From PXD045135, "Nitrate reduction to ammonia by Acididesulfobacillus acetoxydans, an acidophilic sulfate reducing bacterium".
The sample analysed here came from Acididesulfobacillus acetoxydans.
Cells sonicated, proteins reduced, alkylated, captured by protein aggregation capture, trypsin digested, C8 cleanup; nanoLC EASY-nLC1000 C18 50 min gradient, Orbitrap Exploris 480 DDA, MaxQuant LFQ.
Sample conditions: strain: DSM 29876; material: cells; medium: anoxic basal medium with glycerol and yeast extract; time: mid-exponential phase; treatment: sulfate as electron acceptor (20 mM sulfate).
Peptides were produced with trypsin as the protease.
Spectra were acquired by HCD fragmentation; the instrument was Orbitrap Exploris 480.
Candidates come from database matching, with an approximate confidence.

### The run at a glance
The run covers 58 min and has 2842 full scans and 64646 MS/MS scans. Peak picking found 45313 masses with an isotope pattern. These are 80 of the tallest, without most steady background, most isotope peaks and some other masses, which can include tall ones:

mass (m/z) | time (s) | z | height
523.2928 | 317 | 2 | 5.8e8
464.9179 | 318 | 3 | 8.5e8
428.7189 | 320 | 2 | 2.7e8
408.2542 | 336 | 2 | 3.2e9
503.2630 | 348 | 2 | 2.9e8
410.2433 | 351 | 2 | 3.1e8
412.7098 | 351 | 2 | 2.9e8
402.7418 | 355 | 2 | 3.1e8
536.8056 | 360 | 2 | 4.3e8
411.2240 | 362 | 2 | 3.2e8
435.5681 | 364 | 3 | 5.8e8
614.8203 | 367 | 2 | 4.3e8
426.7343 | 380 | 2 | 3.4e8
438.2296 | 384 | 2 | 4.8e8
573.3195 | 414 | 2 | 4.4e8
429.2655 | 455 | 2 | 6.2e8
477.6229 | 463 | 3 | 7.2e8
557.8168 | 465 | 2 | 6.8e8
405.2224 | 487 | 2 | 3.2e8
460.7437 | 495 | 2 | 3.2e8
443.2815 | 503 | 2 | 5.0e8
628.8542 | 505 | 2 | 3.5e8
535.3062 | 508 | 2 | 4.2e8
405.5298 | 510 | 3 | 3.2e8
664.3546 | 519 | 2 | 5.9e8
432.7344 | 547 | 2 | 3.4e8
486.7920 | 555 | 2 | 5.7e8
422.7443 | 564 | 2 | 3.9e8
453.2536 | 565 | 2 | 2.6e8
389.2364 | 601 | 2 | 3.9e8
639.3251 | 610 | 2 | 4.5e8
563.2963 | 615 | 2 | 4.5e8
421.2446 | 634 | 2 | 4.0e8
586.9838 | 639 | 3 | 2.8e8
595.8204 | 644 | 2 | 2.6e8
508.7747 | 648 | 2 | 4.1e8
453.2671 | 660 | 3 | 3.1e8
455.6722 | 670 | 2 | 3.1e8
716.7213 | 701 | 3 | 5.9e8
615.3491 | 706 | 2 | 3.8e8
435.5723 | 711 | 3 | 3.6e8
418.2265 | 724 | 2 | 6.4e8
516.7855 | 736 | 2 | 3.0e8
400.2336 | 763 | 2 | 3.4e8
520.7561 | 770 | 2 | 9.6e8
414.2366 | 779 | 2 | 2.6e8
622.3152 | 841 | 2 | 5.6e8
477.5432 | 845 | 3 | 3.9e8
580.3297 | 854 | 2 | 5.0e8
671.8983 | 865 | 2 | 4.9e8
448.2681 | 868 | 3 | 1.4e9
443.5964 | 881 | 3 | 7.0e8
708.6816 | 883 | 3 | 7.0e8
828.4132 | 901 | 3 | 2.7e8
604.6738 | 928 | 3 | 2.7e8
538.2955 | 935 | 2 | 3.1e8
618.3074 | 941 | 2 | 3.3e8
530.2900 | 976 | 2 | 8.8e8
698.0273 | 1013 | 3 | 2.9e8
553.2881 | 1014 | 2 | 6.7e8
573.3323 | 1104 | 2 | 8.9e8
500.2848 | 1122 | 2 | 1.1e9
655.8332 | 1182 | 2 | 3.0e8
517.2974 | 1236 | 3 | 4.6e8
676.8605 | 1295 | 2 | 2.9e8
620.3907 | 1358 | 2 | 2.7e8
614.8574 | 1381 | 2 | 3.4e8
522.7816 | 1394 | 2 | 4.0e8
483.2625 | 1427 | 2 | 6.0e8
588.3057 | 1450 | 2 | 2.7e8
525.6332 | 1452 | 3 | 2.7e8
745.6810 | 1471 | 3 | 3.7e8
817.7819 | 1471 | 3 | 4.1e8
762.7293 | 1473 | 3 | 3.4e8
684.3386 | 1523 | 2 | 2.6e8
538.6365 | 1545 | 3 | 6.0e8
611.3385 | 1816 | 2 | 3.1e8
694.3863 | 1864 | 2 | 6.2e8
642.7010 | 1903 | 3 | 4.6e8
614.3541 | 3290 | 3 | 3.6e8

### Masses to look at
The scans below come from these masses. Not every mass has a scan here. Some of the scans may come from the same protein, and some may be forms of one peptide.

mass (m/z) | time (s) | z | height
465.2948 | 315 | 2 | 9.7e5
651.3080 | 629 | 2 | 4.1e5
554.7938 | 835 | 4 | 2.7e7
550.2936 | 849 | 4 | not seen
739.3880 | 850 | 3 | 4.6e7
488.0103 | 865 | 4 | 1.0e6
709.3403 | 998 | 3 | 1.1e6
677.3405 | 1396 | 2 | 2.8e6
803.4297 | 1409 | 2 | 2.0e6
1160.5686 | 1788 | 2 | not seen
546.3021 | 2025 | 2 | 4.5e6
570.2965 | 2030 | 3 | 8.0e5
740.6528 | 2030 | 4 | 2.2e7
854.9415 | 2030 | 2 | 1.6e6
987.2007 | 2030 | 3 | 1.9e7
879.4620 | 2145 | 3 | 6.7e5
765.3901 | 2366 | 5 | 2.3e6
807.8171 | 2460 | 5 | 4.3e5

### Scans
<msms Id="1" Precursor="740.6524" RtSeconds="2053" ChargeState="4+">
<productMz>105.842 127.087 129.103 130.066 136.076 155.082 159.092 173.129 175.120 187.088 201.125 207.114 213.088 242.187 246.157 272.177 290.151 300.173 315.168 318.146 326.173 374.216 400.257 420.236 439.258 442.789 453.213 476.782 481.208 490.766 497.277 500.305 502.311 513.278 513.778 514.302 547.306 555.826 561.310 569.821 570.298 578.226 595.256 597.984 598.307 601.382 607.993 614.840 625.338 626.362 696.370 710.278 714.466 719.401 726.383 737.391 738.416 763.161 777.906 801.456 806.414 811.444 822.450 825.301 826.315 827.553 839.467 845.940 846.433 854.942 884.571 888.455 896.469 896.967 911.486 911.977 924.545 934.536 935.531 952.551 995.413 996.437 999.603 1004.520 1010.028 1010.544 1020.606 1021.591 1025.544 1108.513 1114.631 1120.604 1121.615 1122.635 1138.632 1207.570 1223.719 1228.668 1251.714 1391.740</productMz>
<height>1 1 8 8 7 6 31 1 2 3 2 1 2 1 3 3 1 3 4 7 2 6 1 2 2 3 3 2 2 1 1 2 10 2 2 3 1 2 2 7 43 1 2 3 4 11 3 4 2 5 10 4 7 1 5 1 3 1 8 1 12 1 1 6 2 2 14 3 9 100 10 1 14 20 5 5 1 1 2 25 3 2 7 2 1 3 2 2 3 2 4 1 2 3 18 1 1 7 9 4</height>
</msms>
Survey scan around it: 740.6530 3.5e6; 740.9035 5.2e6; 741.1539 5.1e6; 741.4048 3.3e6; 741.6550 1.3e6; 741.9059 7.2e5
Peak assignments: 175.120 = y1+, 246.157 = y2+, 374.216 = y3+, 502.311 = y4+, 601.382 = y5+, 714.466 = y6+, 827.553 = y7+, 884.571 = y8+, 442.789 = y8++, 999.603 = y9+, 500.305 = y9++, 1114.631 = y10+, 1228.668 = y11+, 614.840 = y11++, 1391.740 = y12+, 696.370 = y12++, 777.906 = y13++, 806.414 = y14++, 854.942 = y15++, 570.298 = y15+++, 911.486 = y16++, 607.993 = y16+++, 1004.520 = y17++, 242.187 = b2+, 400.257 = b4+, 514.302 = b5+, 726.383 = b7+, 839.467 = b8+, 420.236 = b8++, 952.551 = b9+, 476.782 = b9++, 1138.632 = b10+, 569.821 = b10++, 1251.714 = b11+, 626.362 = b11++, 845.940 = y15-H2O++, 846.433 = y15-NH3++, 497.277 = b5-NH3+, 822.450 = b8-NH3+, 934.536 = b9-H2O+, 935.531 = b9-NH3+, 1121.615 = b10-NH3+, 561.310 = b10-NH3++, 1223.719 = a11+, 127.087 = int PG-CO, 155.082 = int PG, 213.088 = int PD, 272.177 = int IW-CO, 300.173 = int IW, 318.146 = int PGY, 326.173 = int PDL, 439.258 = int PDLI, 481.208 = int PGYY, 595.256 = int PGYYN, 625.338 = int PDLIW, 710.278 = int PGYYND, 136.076 = imm. Y, 159.092 = imm. W
Rank 1: IKGTNPDLIWLPGYYNDDGLIVKQAR
ID confidence: 99%
Also possible: nothing close

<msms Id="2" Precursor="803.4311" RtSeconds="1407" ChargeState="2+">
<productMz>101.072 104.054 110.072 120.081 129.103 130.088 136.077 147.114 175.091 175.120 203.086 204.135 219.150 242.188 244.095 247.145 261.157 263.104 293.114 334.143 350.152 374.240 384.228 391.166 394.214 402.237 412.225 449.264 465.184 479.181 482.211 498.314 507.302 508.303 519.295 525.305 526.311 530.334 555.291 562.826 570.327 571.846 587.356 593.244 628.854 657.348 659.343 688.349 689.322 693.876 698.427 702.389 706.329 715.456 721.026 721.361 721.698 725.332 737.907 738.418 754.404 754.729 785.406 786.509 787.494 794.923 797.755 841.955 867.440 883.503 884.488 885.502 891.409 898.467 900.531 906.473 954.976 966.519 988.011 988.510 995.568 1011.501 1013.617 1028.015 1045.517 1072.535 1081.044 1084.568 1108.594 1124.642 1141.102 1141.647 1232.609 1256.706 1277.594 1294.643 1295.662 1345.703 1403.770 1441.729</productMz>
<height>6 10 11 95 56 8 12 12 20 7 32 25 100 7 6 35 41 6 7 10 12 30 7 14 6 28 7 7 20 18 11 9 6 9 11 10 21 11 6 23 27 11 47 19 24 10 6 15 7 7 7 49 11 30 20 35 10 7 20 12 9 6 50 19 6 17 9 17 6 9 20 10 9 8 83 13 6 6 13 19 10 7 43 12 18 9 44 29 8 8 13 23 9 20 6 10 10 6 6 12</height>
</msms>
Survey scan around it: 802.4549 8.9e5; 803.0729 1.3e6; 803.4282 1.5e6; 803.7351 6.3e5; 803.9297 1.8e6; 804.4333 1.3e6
Peak assignments: 147.114 = y1+, 204.135 = y2+, 261.157 = y3+, 374.240 = y4+, 530.334 = y6+, 587.356 = y7+, 715.456 = y8+, 900.531 = y10+, 1013.617 = y11+, 1256.706 = y13+, 628.854 = y13++, 1403.770 = y14+, 702.389 = y14++, 737.907 = y15++, 203.086 = b2+, 350.152 = b3+, 465.184 = b4+, 593.244 = b5+, 706.329 = b6+, 891.409 = b8+, 1232.609 = b12+, 1345.703 = b13+, 129.103 = y1-H2O+, 130.088 = y1-NH3+, 570.327 = y7-NH3+, 698.427 = y8-NH3+, 883.503 = y10-NH3+, 1124.642 = y12-NH3+, 562.826 = y12-NH3++, 693.876 = y14-NH3++, 1441.729 = b15-H2O+, 721.361 = b15-H2O++, 175.091 = a2+, 794.923 = precursor-NH3++, 244.095 = int DQ, 263.104 = int FD, 334.143 = int AFD, 391.166 = int FDQ, 101.072 = imm. Q, 104.054 = imm. M, 120.081 = imm. F
Rank 1: MAFDQINAKGGVLGGK
ID confidence: 99%
Also possible: nothing close

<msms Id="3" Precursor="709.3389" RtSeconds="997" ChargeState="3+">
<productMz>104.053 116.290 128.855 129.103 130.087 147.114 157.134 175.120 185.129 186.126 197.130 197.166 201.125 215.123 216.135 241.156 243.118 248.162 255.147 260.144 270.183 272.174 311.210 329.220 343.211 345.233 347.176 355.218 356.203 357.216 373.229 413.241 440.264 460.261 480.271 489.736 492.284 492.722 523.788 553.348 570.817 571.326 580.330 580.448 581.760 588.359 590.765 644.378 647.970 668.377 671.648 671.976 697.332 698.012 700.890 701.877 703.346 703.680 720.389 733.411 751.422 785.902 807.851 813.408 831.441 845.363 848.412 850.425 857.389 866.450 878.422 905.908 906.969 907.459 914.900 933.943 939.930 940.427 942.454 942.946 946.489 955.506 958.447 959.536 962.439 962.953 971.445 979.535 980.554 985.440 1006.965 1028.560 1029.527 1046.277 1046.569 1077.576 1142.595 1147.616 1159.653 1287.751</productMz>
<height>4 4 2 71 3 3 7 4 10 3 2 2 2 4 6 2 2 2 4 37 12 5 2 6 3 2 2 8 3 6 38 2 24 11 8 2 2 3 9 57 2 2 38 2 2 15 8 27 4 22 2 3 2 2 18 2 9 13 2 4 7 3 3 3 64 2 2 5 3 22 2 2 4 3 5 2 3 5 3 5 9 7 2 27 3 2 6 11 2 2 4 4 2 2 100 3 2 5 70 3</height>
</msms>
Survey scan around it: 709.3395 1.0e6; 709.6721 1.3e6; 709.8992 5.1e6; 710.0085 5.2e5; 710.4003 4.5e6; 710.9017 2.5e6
Peak assignments: 147.114 = y1+, 248.162 = y2+, 946.489 = y10+, 807.851 = y16++, 857.389 = y17++, 914.900 = y18++, 971.445 = y19++, 647.970 = y19+++, 1006.965 = y20++, 671.648 = y20+++, 185.129 = b2+, 413.241 = b4+, 489.736 = b9++, 590.765 = b11++, 939.930 = b19++, 129.103 = y1-H2O+, 130.087 = y1-NH3+, 962.439 = y19-H2O++, 581.760 = b11-H2O++, 157.134 = a2+, 940.427 = b19++ M+1
Rank 1: LALDVADNKSDPGEATTAATK plus a calcium ion in place of two protons (+37.947 Da), site not determined
ID confidence: 40%
Also possible: none of these (prob. 60%)

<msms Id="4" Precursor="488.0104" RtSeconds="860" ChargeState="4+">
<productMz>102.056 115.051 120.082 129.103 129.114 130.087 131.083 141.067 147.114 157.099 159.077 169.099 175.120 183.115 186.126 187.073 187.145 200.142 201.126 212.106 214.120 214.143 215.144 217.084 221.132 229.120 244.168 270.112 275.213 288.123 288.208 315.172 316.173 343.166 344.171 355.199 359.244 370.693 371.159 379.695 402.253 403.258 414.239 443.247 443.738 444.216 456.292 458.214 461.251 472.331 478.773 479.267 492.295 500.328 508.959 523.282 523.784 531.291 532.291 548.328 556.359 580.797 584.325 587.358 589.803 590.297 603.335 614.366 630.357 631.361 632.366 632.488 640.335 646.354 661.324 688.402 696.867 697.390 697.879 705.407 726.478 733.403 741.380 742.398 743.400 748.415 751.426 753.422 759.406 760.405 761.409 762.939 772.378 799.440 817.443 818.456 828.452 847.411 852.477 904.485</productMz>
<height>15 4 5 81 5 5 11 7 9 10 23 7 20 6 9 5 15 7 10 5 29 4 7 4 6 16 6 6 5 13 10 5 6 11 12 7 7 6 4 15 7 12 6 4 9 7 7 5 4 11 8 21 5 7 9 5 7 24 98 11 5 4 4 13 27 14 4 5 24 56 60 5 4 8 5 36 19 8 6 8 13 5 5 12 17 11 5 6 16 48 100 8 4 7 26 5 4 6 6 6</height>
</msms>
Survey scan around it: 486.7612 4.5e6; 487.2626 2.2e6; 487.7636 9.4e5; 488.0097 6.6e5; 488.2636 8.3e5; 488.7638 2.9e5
Peak assignments: 147.114 = y1+, 275.213 = y2+, 500.328 = y4+, 614.366 = y5+, 751.426 = y6+, 852.477 = y7+, 532.291 = y9++, 355.199 = y9+++, 589.803 = y10++, 646.354 = y11++, 696.867 = y12++, 753.422 = y13++, 157.099 = b2+, 315.172 = b4+, 444.216 = b5+, 130.087 = y1-NH3+, 523.282 = y9-H2O++, 523.784 = y9-NH3++, 580.797 = y10-H2O++, 640.335 = b7-H2O+, 129.103 = a2+, 270.112 = int TGE-H2O, 288.123 = int TGE, 102.056 = imm. E
Rank 1: GVTGEITIDPNTHNPQKK
ID confidence: 99%
Also possible: nothing close
Looks chimeric with: GGVEVENLR/2 at m/z 486.76, with 115.051 = b2+, 175.120 = y1+, 214.120 = b3+, 288.208 = y2+, 343.166 = b4+, 402.253 = y3+, 531.291 = y4+, 759.406 = y6+

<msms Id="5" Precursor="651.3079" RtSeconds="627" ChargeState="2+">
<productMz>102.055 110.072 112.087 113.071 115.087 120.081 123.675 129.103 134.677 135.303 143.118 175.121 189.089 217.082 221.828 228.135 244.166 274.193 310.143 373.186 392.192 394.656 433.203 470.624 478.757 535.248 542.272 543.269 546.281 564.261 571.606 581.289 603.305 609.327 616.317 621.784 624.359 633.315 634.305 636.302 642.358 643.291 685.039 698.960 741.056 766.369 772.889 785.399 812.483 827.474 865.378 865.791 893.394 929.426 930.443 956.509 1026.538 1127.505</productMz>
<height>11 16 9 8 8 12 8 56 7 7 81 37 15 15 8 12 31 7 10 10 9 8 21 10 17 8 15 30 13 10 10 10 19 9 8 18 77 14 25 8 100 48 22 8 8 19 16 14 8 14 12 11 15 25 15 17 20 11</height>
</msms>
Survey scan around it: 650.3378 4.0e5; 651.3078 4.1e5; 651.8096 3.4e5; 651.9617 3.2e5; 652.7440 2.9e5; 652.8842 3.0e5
Peak assignments: 175.121 = y1+, 546.281 = y4+, 603.305 = y5+, 766.369 = y6+, 929.426 = y7+, 543.269 = y8++, 217.082 = b2+, 373.186 = b3+, 893.394 = b7+, 1127.505 = b9+, 564.261 = b9++, 392.192 = y3-NH3+, 189.089 = a2+, 102.055 = imm. E, 110.072 = imm. H, 112.087 = imm. R-NH3, 120.081 = imm. F
Rank 1: SERYYGHFSR
ID confidence: 99%
Also possible: nothing close

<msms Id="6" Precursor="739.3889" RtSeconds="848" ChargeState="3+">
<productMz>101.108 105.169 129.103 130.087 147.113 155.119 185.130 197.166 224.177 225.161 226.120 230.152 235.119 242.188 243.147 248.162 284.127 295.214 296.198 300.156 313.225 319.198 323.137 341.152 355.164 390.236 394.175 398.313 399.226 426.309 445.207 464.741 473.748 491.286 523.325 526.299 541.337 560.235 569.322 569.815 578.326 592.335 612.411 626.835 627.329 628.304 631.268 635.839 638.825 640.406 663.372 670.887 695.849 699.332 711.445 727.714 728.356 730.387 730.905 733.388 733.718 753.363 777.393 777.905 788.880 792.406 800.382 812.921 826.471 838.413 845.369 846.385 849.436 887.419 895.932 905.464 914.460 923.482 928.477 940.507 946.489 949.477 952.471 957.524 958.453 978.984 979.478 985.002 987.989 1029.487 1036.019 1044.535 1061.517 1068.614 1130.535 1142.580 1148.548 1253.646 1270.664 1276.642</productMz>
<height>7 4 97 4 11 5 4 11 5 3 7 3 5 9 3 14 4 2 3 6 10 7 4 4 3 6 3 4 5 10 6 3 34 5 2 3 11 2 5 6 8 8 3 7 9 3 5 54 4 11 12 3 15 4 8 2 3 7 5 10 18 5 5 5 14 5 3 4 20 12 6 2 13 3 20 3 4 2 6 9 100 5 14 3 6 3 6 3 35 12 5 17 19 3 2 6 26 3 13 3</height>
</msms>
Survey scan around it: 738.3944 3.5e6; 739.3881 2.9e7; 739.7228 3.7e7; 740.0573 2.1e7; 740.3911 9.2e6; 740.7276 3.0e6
Peak assignments: 147.113 = y1+, 248.162 = y2+, 319.198 = y3+, 390.236 = y4+, 491.286 = y5+, 592.335 = y6+, 663.372 = y7+, 792.406 = y8+, 849.436 = y9+, 946.489 = y10+, 473.748 = y10++, 1061.517 = y11+, 1148.548 = y12+, 1276.642 = y13+, 638.825 = y13++, 695.849 = y14++, 753.363 = y15++, 788.880 = y16++, 838.413 = y17++, 895.932 = y18++, 952.471 = y19++, 987.989 = y20++, 1044.535 = y21++, 242.188 = b2+, 313.225 = b3+, 426.309 = b4+, 541.337 = b5+, 640.406 = b6+, 711.445 = b7+, 826.471 = b8+, 940.507 = b9+, 1068.614 = b10+, 578.326 = b11++, 1270.664 = b12+, 635.839 = b12++, 777.393 = b15++, 812.921 = b16++, 949.477 = b19++, 985.002 = b20++, 129.103 = y1-H2O+, 130.087 = y1-NH3+, 230.152 = y2-H2O+, 928.477 = y10-H2O+, 464.741 = y10-H2O++, 1130.535 = y12-H2O+, 887.419 = y18-NH3++, 978.984 = y20-H2O++, 979.478 = y20-NH3++, 1036.019 = y21-NH3++, 224.177 = b2-H2O+, 225.161 = b2-NH3+, 295.214 = b3-H2O+, 296.198 = b3-NH3+, 523.325 = b5-H2O+, 923.482 = b9-NH3+, 526.299 = b10-NH3++, 569.322 = b11-H2O++, 569.815 = b11-NH3++, 1253.646 = b12-NH3+, 626.835 = b12-H2O++, 627.329 = b12-NH3++, 101.108 = a1+, 398.313 = a4+, 612.411 = a6+, 733.388 = precursor-H2O+++, 733.718 = precursor-NH3+++, 185.130 = int LA, 243.147 = int NK, 284.127 = int PGE, 300.156 = int ALD, 355.164 = int PGEA, 399.226 = int ALDV, 445.207 = int DNKS
Rank 1: KLALDVADNKSDPGEATTAATK
ID confidence: 99%
Also possible: nothing close

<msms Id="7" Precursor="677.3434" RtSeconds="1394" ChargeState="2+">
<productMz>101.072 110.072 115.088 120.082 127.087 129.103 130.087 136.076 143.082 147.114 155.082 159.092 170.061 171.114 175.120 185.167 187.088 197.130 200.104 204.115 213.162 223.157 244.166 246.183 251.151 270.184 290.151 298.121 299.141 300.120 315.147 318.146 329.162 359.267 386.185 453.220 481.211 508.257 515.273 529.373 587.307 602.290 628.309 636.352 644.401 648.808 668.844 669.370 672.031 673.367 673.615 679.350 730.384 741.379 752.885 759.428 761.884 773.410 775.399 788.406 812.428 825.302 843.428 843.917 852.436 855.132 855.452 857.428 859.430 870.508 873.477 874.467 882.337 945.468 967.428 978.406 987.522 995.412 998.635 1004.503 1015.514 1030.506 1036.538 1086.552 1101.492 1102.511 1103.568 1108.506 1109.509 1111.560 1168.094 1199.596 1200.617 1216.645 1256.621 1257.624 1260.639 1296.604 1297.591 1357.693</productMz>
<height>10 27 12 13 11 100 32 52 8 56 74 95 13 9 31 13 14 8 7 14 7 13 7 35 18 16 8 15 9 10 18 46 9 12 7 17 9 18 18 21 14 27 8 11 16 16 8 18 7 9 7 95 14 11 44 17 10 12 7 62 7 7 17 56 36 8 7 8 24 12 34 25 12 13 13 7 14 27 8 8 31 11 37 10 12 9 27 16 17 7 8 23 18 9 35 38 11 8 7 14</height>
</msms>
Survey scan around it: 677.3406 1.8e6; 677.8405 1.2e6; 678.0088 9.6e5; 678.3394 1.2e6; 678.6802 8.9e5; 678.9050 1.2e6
Peak assignments: 147.114 = y1+, 246.183 = y2+, 359.267 = y3+, 529.373 = y5+, 644.401 = y6+, 759.428 = y7+, 873.477 = y8+, 1036.538 = y9+, 1199.596 = y10+, 1256.621 = y11+, 155.082 = b2+, 318.146 = b3+, 481.211 = b4+, 825.302 = b7+, 882.337 = b8+, 995.412 = b9+, 1108.506 = b10+, 129.103 = y1-H2O+, 130.087 = y1-NH3+, 855.452 = y8-H2O+, 127.087 = a2+, 290.151 = a3+, 136.076 = imm. Y, 1109.509 = b10+ M+1, 1257.624 = y11+ M+1
Rank 1: PGYYNDDGLIVK
ID confidence: 99%
Also possible: nothing close

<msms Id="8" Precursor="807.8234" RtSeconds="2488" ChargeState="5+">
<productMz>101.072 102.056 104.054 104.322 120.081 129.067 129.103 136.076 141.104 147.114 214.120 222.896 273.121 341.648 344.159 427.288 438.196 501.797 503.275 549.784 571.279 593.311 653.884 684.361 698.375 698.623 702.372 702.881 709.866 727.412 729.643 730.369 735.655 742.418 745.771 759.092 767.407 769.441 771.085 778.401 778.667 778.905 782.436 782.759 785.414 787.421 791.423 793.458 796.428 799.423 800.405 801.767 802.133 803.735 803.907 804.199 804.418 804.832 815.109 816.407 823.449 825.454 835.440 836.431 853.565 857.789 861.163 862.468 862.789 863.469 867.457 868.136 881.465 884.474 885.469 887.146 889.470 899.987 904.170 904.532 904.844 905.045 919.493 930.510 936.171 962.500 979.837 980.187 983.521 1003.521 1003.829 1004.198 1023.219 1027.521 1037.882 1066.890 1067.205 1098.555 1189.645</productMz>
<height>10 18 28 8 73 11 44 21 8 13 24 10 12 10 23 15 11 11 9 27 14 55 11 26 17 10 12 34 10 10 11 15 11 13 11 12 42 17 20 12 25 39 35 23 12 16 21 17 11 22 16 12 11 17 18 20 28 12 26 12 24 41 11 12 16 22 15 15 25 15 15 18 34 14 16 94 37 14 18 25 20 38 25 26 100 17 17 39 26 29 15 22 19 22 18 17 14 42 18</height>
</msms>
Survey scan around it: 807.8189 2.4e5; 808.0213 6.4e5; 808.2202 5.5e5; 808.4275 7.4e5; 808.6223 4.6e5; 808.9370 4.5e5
Peak assignments: 147.114 = y1+, 782.436 = y23+++, 825.454 = y24+++, 868.136 = y25+++, 887.146 = y26+++, 936.171 = y27+++, 979.837 = y28+++, 1003.521 = y29+++, 214.120 = b3+, 571.279 = b6+, 684.361 = b7+, 785.414 = b8+, 1027.521 = b11+, 1098.555 = b12+, 793.458 = y16-NH3++, 767.407 = b8-H2O+, 129.103 = a2+, 804.418 = precursor-NH3^5, 344.159 = int TGGQ, 101.072 = imm. Q, 102.056 = imm. E, 104.054 = imm. M, 120.081 = imm. F
Rank 1: VGGDLELTGGQAMFGQEAQNGIKMAFDQINAKGGVLGGKK
ID confidence: 90%
Also possible: nothing close

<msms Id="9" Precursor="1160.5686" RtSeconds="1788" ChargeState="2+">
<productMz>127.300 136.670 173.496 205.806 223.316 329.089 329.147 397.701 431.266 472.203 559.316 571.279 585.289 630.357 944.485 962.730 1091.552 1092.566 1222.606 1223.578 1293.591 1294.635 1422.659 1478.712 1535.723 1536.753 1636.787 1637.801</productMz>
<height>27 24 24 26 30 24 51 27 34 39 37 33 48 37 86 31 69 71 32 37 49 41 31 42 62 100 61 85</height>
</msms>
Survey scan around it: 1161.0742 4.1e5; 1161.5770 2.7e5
Peak assignments: 431.266 = y4+, 559.316 = y5+, 630.357 = y6+, 944.485 = y9+, 1091.552 = y10+, 1222.606 = y11+, 1478.712 = y14+, 1535.723 = y15+, 1636.787 = y16+, 329.147 = b4+, 571.279 = b6+, 1637.801 = y16+ M+1
Rank 1: VGGDLELTGGQAMFGQEAQNGIK
ID confidence: 99%
Also possible: nothing close

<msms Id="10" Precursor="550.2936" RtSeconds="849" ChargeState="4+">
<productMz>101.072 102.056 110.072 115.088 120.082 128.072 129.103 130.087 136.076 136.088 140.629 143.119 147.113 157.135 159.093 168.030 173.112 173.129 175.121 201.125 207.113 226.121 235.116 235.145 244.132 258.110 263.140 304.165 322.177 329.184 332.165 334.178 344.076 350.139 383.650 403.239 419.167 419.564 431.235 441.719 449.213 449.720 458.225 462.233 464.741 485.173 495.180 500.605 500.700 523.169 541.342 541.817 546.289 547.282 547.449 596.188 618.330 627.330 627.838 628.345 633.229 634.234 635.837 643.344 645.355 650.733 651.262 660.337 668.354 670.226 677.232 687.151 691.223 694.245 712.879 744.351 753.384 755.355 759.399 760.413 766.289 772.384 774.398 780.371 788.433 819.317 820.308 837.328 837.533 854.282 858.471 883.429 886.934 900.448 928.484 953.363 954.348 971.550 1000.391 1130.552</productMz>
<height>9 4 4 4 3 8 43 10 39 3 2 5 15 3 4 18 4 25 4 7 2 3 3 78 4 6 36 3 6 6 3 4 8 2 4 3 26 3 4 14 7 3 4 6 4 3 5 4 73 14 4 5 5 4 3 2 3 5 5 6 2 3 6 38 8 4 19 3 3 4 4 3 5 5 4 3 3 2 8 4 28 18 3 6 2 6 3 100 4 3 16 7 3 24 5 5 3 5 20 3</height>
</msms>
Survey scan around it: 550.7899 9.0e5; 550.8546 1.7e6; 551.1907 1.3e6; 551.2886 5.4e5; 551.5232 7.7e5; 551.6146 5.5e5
Peak assignments: 147.113 = y1+, 645.355 = y7+, 774.398 = y8+, 928.484 = y10+, 464.741 = y10++, 1130.552 = y12+, 458.225 = y14+++, 744.351 = y15++, 886.934 = y18++, 541.342 = b5+, 635.837 = b12++, 712.879 = b14++, 627.330 = b19+++, 129.103 = y1-H2O+, 130.087 = y1-NH3+, 102.056 = imm. E
Rank 1: KLALDVADNKSDPGEAT(-h2o)TAATK
ID confidence: 10%
Also possible: KLALDVADNKSDPGEATT(-h2o)AATK (prob. 10%); KLALDVADNKSDPGEATTAAT(-h2o)K (prob. 10%); none of these (prob. 70%)
Localization is not certain.

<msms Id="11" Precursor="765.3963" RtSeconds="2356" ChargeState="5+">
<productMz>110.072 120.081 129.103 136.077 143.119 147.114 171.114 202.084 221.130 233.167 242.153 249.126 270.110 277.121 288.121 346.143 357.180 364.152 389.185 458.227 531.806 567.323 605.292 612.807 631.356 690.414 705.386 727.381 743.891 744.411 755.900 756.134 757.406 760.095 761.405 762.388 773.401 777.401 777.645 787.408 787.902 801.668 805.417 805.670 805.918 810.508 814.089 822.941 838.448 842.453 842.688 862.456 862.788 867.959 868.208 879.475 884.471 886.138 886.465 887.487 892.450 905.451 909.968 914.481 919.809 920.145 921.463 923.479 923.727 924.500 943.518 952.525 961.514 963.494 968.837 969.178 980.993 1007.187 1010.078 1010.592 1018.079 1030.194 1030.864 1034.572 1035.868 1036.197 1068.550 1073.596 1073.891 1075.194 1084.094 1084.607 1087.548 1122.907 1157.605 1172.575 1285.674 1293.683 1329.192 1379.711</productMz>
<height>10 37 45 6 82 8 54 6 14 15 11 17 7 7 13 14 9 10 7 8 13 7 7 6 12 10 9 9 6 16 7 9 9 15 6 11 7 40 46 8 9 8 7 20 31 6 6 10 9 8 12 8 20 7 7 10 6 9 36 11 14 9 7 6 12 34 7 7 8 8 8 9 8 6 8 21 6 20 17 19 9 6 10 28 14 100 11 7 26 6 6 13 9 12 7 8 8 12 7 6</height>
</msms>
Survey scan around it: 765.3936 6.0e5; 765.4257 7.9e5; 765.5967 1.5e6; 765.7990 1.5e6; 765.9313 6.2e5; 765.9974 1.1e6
Peak assignments: 690.414 = y6+, 952.525 = y8+, 787.408 = y14++, 862.456 = y24+++, 886.138 = y25+++, 919.809 = y26+++, 968.837 = y27+++, 1035.868 = y29+++, 171.114 = b2+, 242.153 = b3+, 357.180 = b4+, 458.227 = b5+, 605.292 = b6+, 805.417 = b8+, 531.806 = y9-H2O++, 842.453 = y15-H2O++, 143.119 = a2+, 270.110 = int ADT-H2O, 288.121 = int ADT, 346.143 = int DTF-H2O, 364.152 = int DTF, 120.081 = imm. F, 136.077 = imm. Y, 862.788 = y24+++ M+1, 920.145 = y26+++ M+1, 969.178 = y27+++ M+1
Rank 1: GLADTFISNFTAGGGKIVDQEKYASGDKDFTSILTR
ID confidence: 90%
Also possible: nothing close

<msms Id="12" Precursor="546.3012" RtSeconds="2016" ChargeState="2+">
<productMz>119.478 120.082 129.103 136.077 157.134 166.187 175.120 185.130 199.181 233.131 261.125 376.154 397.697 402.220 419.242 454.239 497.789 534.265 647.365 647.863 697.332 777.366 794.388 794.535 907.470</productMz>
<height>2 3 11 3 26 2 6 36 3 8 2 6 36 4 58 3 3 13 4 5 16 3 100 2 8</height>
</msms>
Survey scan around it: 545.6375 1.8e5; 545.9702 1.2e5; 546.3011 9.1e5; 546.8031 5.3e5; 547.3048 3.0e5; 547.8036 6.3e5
Peak assignments: 175.120 = y1+, 419.242 = y3+, 534.265 = y4+, 697.332 = y5+, 794.388 = y6+, 397.697 = y6++, 907.470 = y7+, 454.239 = y7++, 185.130 = b2+, 777.366 = y6-NH3+, 157.134 = a2+, 233.131 = int PY-CO, 261.125 = int PY, 376.154 = int PYD, 120.082 = imm. F, 136.077 = imm. Y
Rank 1: ALIPYDPFR
ID confidence: 99%
Also possible: nothing close

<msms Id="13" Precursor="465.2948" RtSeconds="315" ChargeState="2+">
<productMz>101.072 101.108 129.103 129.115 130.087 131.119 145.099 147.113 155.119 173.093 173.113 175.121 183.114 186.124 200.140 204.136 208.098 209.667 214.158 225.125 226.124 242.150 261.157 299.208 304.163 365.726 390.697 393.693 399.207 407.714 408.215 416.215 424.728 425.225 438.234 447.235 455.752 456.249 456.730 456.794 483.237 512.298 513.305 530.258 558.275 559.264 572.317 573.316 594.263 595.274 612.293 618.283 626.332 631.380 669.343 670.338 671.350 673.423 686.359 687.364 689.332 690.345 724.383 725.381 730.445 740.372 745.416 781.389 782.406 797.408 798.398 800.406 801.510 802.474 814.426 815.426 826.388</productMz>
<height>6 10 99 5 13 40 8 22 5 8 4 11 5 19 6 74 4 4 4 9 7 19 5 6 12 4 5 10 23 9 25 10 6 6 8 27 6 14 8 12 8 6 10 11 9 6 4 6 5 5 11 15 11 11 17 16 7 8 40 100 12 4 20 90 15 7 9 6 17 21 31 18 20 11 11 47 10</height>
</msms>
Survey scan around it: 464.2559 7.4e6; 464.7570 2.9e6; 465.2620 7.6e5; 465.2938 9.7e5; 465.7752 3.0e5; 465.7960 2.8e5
Peak assignments: 147.113 = y1+, 261.157 = y2+, 631.380 = y5+, 730.445 = y6+, 365.726 = y6++, 200.140 = b2+, 299.208 = b3+, 129.103 = y1-H2O+, 130.087 = y1-NH3+, 183.114 = b2-NH3+, 101.108 = a1+
Rank 1: KAVIKENK
ID confidence: 90%
Also possible: nothing close

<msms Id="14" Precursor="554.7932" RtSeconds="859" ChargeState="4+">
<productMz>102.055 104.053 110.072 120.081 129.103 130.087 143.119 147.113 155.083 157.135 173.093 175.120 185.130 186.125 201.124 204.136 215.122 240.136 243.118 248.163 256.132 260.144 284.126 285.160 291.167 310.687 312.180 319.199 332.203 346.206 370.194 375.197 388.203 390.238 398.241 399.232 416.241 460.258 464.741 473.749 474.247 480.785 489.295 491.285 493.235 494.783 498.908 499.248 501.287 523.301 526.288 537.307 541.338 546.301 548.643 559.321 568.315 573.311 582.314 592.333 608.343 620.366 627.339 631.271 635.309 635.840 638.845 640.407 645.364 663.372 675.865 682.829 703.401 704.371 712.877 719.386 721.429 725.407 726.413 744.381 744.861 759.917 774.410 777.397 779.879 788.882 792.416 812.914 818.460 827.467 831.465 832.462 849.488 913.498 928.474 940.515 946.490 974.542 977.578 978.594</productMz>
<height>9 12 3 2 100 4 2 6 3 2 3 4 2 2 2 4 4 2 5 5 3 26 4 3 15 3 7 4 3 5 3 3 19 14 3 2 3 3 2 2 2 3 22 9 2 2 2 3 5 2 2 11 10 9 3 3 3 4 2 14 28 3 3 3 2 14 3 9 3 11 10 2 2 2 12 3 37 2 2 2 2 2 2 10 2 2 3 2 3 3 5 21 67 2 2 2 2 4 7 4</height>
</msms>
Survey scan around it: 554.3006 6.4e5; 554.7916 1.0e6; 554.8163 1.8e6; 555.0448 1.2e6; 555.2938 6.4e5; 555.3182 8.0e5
The same neutral mass as scan 6, in a different charge state and at about the same time. The peaks in common include that scan's y4+, y5+, y6+, y7+, y8+, y10+, y10++ and y16++.
Peak assignments: 147.113 = y1+, 248.163 = y2+, 319.199 = y3+, 390.238 = y4+, 491.285 = y5+, 592.333 = y6+, 663.372 = y7+, 792.416 = y8+, 946.490 = y10+, 473.749 = y10++, 788.882 = y16++, 541.338 = b5+, 640.407 = b6+, 940.515 = b9+, 635.840 = b12++, 712.877 = b14++, 777.397 = b15++, 812.914 = b16++, 129.103 = y1-H2O+, 130.087 = y1-NH3+, 645.364 = y7-H2O+, 774.410 = y8-H2O+, 928.474 = y10-H2O+, 464.741 = y10-H2O++, 779.879 = y16-H2O++, 284.126 = int PGE, 102.055 = imm. E
Rank 1: KLALDVADNKSDPGEATTAATK
ID confidence: 99%
Also possible: nothing close
Looks chimeric with: MKQIAFVSGK/2 at m/z 554.82, with 204.136 = y2+, 260.144 = b2+, 291.167 = y3+, 388.203 = b3+, 501.287 = b4+, 537.307 = y5+, 608.343 = y6+, 721.429 = y7+, 818.460 = b7+, 849.488 = y8+, 977.578 = y9+

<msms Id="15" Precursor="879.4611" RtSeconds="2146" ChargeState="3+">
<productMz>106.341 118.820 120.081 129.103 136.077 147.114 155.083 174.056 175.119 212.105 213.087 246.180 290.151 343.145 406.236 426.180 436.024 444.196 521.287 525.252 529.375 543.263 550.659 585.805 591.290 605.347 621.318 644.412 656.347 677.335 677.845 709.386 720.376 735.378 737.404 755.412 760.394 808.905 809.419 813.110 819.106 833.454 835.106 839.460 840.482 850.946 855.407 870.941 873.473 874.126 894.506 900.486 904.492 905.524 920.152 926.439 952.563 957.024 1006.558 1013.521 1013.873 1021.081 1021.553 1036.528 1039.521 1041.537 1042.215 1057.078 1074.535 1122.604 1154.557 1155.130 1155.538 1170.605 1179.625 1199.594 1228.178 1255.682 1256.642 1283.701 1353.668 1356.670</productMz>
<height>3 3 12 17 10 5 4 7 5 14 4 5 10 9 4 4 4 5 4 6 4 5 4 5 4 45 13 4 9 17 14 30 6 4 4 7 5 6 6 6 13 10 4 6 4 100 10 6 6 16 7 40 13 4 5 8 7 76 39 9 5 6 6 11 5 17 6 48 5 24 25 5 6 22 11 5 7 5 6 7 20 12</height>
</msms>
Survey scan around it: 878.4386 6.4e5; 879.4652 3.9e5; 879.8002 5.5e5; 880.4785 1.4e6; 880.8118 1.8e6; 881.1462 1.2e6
Peak assignments: 147.114 = y1+, 246.180 = y2+, 529.375 = y5+, 873.473 = y8+, 1036.528 = y9+, 1199.594 = y10+, 1353.668 = y12+, 677.335 = y12++, 1013.521 = y17++, 839.460 = b8+, 952.563 = b9+, 1170.605 = b10+, 585.805 = b10++, 1283.701 = b11+, 129.103 = y1-H2O+, 591.290 = y10-H2O++, 136.077 = imm. Y
Rank 1: IKGTNPDLIW(diox)LPGYYNDDGLIVK
ID confidence: 40%
Also possible: none of these (prob. 60%)

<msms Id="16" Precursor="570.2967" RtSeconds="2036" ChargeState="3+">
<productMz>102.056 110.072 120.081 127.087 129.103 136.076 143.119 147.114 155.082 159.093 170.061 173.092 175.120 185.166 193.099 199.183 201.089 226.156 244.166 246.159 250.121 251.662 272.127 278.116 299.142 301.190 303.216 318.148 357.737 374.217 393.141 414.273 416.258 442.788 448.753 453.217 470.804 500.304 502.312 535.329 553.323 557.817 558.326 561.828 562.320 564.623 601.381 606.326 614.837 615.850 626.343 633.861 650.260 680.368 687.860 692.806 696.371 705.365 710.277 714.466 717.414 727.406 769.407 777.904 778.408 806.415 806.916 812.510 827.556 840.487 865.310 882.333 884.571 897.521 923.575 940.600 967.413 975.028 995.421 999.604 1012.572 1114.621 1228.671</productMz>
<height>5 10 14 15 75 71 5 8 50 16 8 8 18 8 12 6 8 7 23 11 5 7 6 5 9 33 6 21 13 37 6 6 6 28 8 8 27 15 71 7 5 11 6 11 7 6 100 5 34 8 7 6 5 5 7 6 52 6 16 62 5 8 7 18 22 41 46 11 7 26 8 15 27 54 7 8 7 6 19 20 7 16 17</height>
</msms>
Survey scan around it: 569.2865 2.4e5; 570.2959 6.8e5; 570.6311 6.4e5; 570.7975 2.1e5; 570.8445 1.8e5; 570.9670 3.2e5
Against scan 7, this peptide measures about 355.20 Da heavier. Shared peaks include that scan's b2+, b3+, b8+ and b9+. Moved by the same mass: that scan's y1+ to 502.312 (y4+ here), y2+ to 601.381 (y5+ here), y3+ to 714.466 (y6+ here), y5+ to 884.571 (y8+ here), y6+ to 999.604 (y9+ here).
Peak assignments: 175.120 = y1+, 246.159 = y2+, 374.217 = y3+, 502.312 = y4+, 251.662 = y4++, 601.381 = y5+, 301.190 = y5++, 714.466 = y6+, 357.737 = y6++, 827.556 = y7+, 884.571 = y8+, 442.788 = y8++, 999.604 = y9+, 500.304 = y9++, 1114.621 = y10+, 557.817 = y10++, 1228.671 = y11+, 614.837 = y11++, 696.371 = y12++, 777.904 = y13++, 806.415 = y14++, 155.082 = b2+, 318.148 = b3+, 710.277 = b6+, 882.333 = b8+, 995.421 = b9+, 606.326 = y11-NH3++, 687.860 = y12-NH3++, 865.310 = b8-NH3+, 127.087 = a2+, 564.623 = precursor-NH3+++, 250.121 = int YN-CO, 278.116 = int YN, 393.141 = int YND, 136.076 = imm. Y, 778.408 = y13++ M+1, 806.916 = y14++ M+1
Rank 1: PGYYNDDGLIVKQAR
ID confidence: 99%
Also possible: nothing close

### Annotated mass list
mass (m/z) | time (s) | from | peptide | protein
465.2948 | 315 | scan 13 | KAVIKENK | Extracellular ligand-binding receptor (A0A8S0XAH4)
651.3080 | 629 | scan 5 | SERYYGHFSR | Hsp20/alpha crystallin family (A0A8S0X6J1)
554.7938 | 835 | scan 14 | KLALDVADNKSDPGEATTAATK | Extracellular ligand-binding receptor (A0A8S0XAH4)
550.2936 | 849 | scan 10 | KLALDVADNKSDPGEAT(-h2o)TAATK (only a guess) | Extracellular ligand-binding receptor (A0A8S0XAH4), if the peptide is right
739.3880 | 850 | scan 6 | KLALDVADNKSDPGEATTAATK | Extracellular ligand-binding receptor (A0A8S0XAH4)
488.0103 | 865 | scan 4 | GVTGEITIDPNTHNPQKK | Extracellular ligand-binding receptor (A0A8S0XAH4)
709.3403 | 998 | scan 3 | LALDVADNKSDPGEATTAATK plus a calcium ion in place of two protons (+37.947 Da), site not determined (only a guess) | Extracellular ligand-binding receptor (A0A8S0XAH4), if the peptide is right
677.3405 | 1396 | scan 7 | PGYYNDDGLIVK | Extracellular ligand-binding receptor (A0A8S0XAH4)
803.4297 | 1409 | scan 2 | MAFDQINAKGGVLGGK | Extracellular ligand-binding receptor (A0A8S0XAH4)
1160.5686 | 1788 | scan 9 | VGGDLELTGGQAMFGQEAQNGIK | Extracellular ligand-binding receptor (A0A8S0XAH4)
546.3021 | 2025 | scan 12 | ALIPYDPFR | Hsp20/alpha crystallin family (A0A8S0X6J1)
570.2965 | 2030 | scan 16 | PGYYNDDGLIVKQAR | Extracellular ligand-binding receptor (A0A8S0XAH4)
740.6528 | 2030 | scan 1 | IKGTNPDLIWLPGYYNDDGLIVKQAR | Extracellular ligand-binding receptor (A0A8S0XAH4)
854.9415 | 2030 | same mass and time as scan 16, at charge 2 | PGYYNDDGLIVKQAR | Extracellular ligand-binding receptor (A0A8S0XAH4)
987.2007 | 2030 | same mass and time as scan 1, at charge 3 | IKGTNPDLIWLPGYYNDDGLIVKQAR | Extracellular ligand-binding receptor (A0A8S0XAH4)
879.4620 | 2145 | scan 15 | IKGTNPDLIW(diox)LPGYYNDDGLIVK (only a guess) | Extracellular ligand-binding receptor (A0A8S0XAH4), if the peptide is right
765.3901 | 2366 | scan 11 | GLADTFISNFTAGGGKIVDQEKYASGDKDFTSILTR | Extracellular ligand-binding receptor (A0A8S0XAH4)
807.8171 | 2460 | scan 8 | VGGDLELTGGQAMFGQEAQNGIKMAFDQINAKGGVLGGKK | Extracellular ligand-binding receptor (A0A8S0XAH4)

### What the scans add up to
- Scans 1, 2, 4, 6, 7, 8, 9, 11, 13, 14 and 16: 10 peptides of Extracellular ligand-binding receptor (DEACI_0435, A0A8S0XAH4). These scans cover residues 38-98, 192-253 and 353-377 of its 390 residues. Scans 3, 10 and 15 may belong here too.
- Scans 5 and 12: 2 peptides of Hsp20/alpha crystallin family (DEACI_1745, A0A8S0X6J1). These scans cover residues 2-10 and 91-100 of its 142 residues.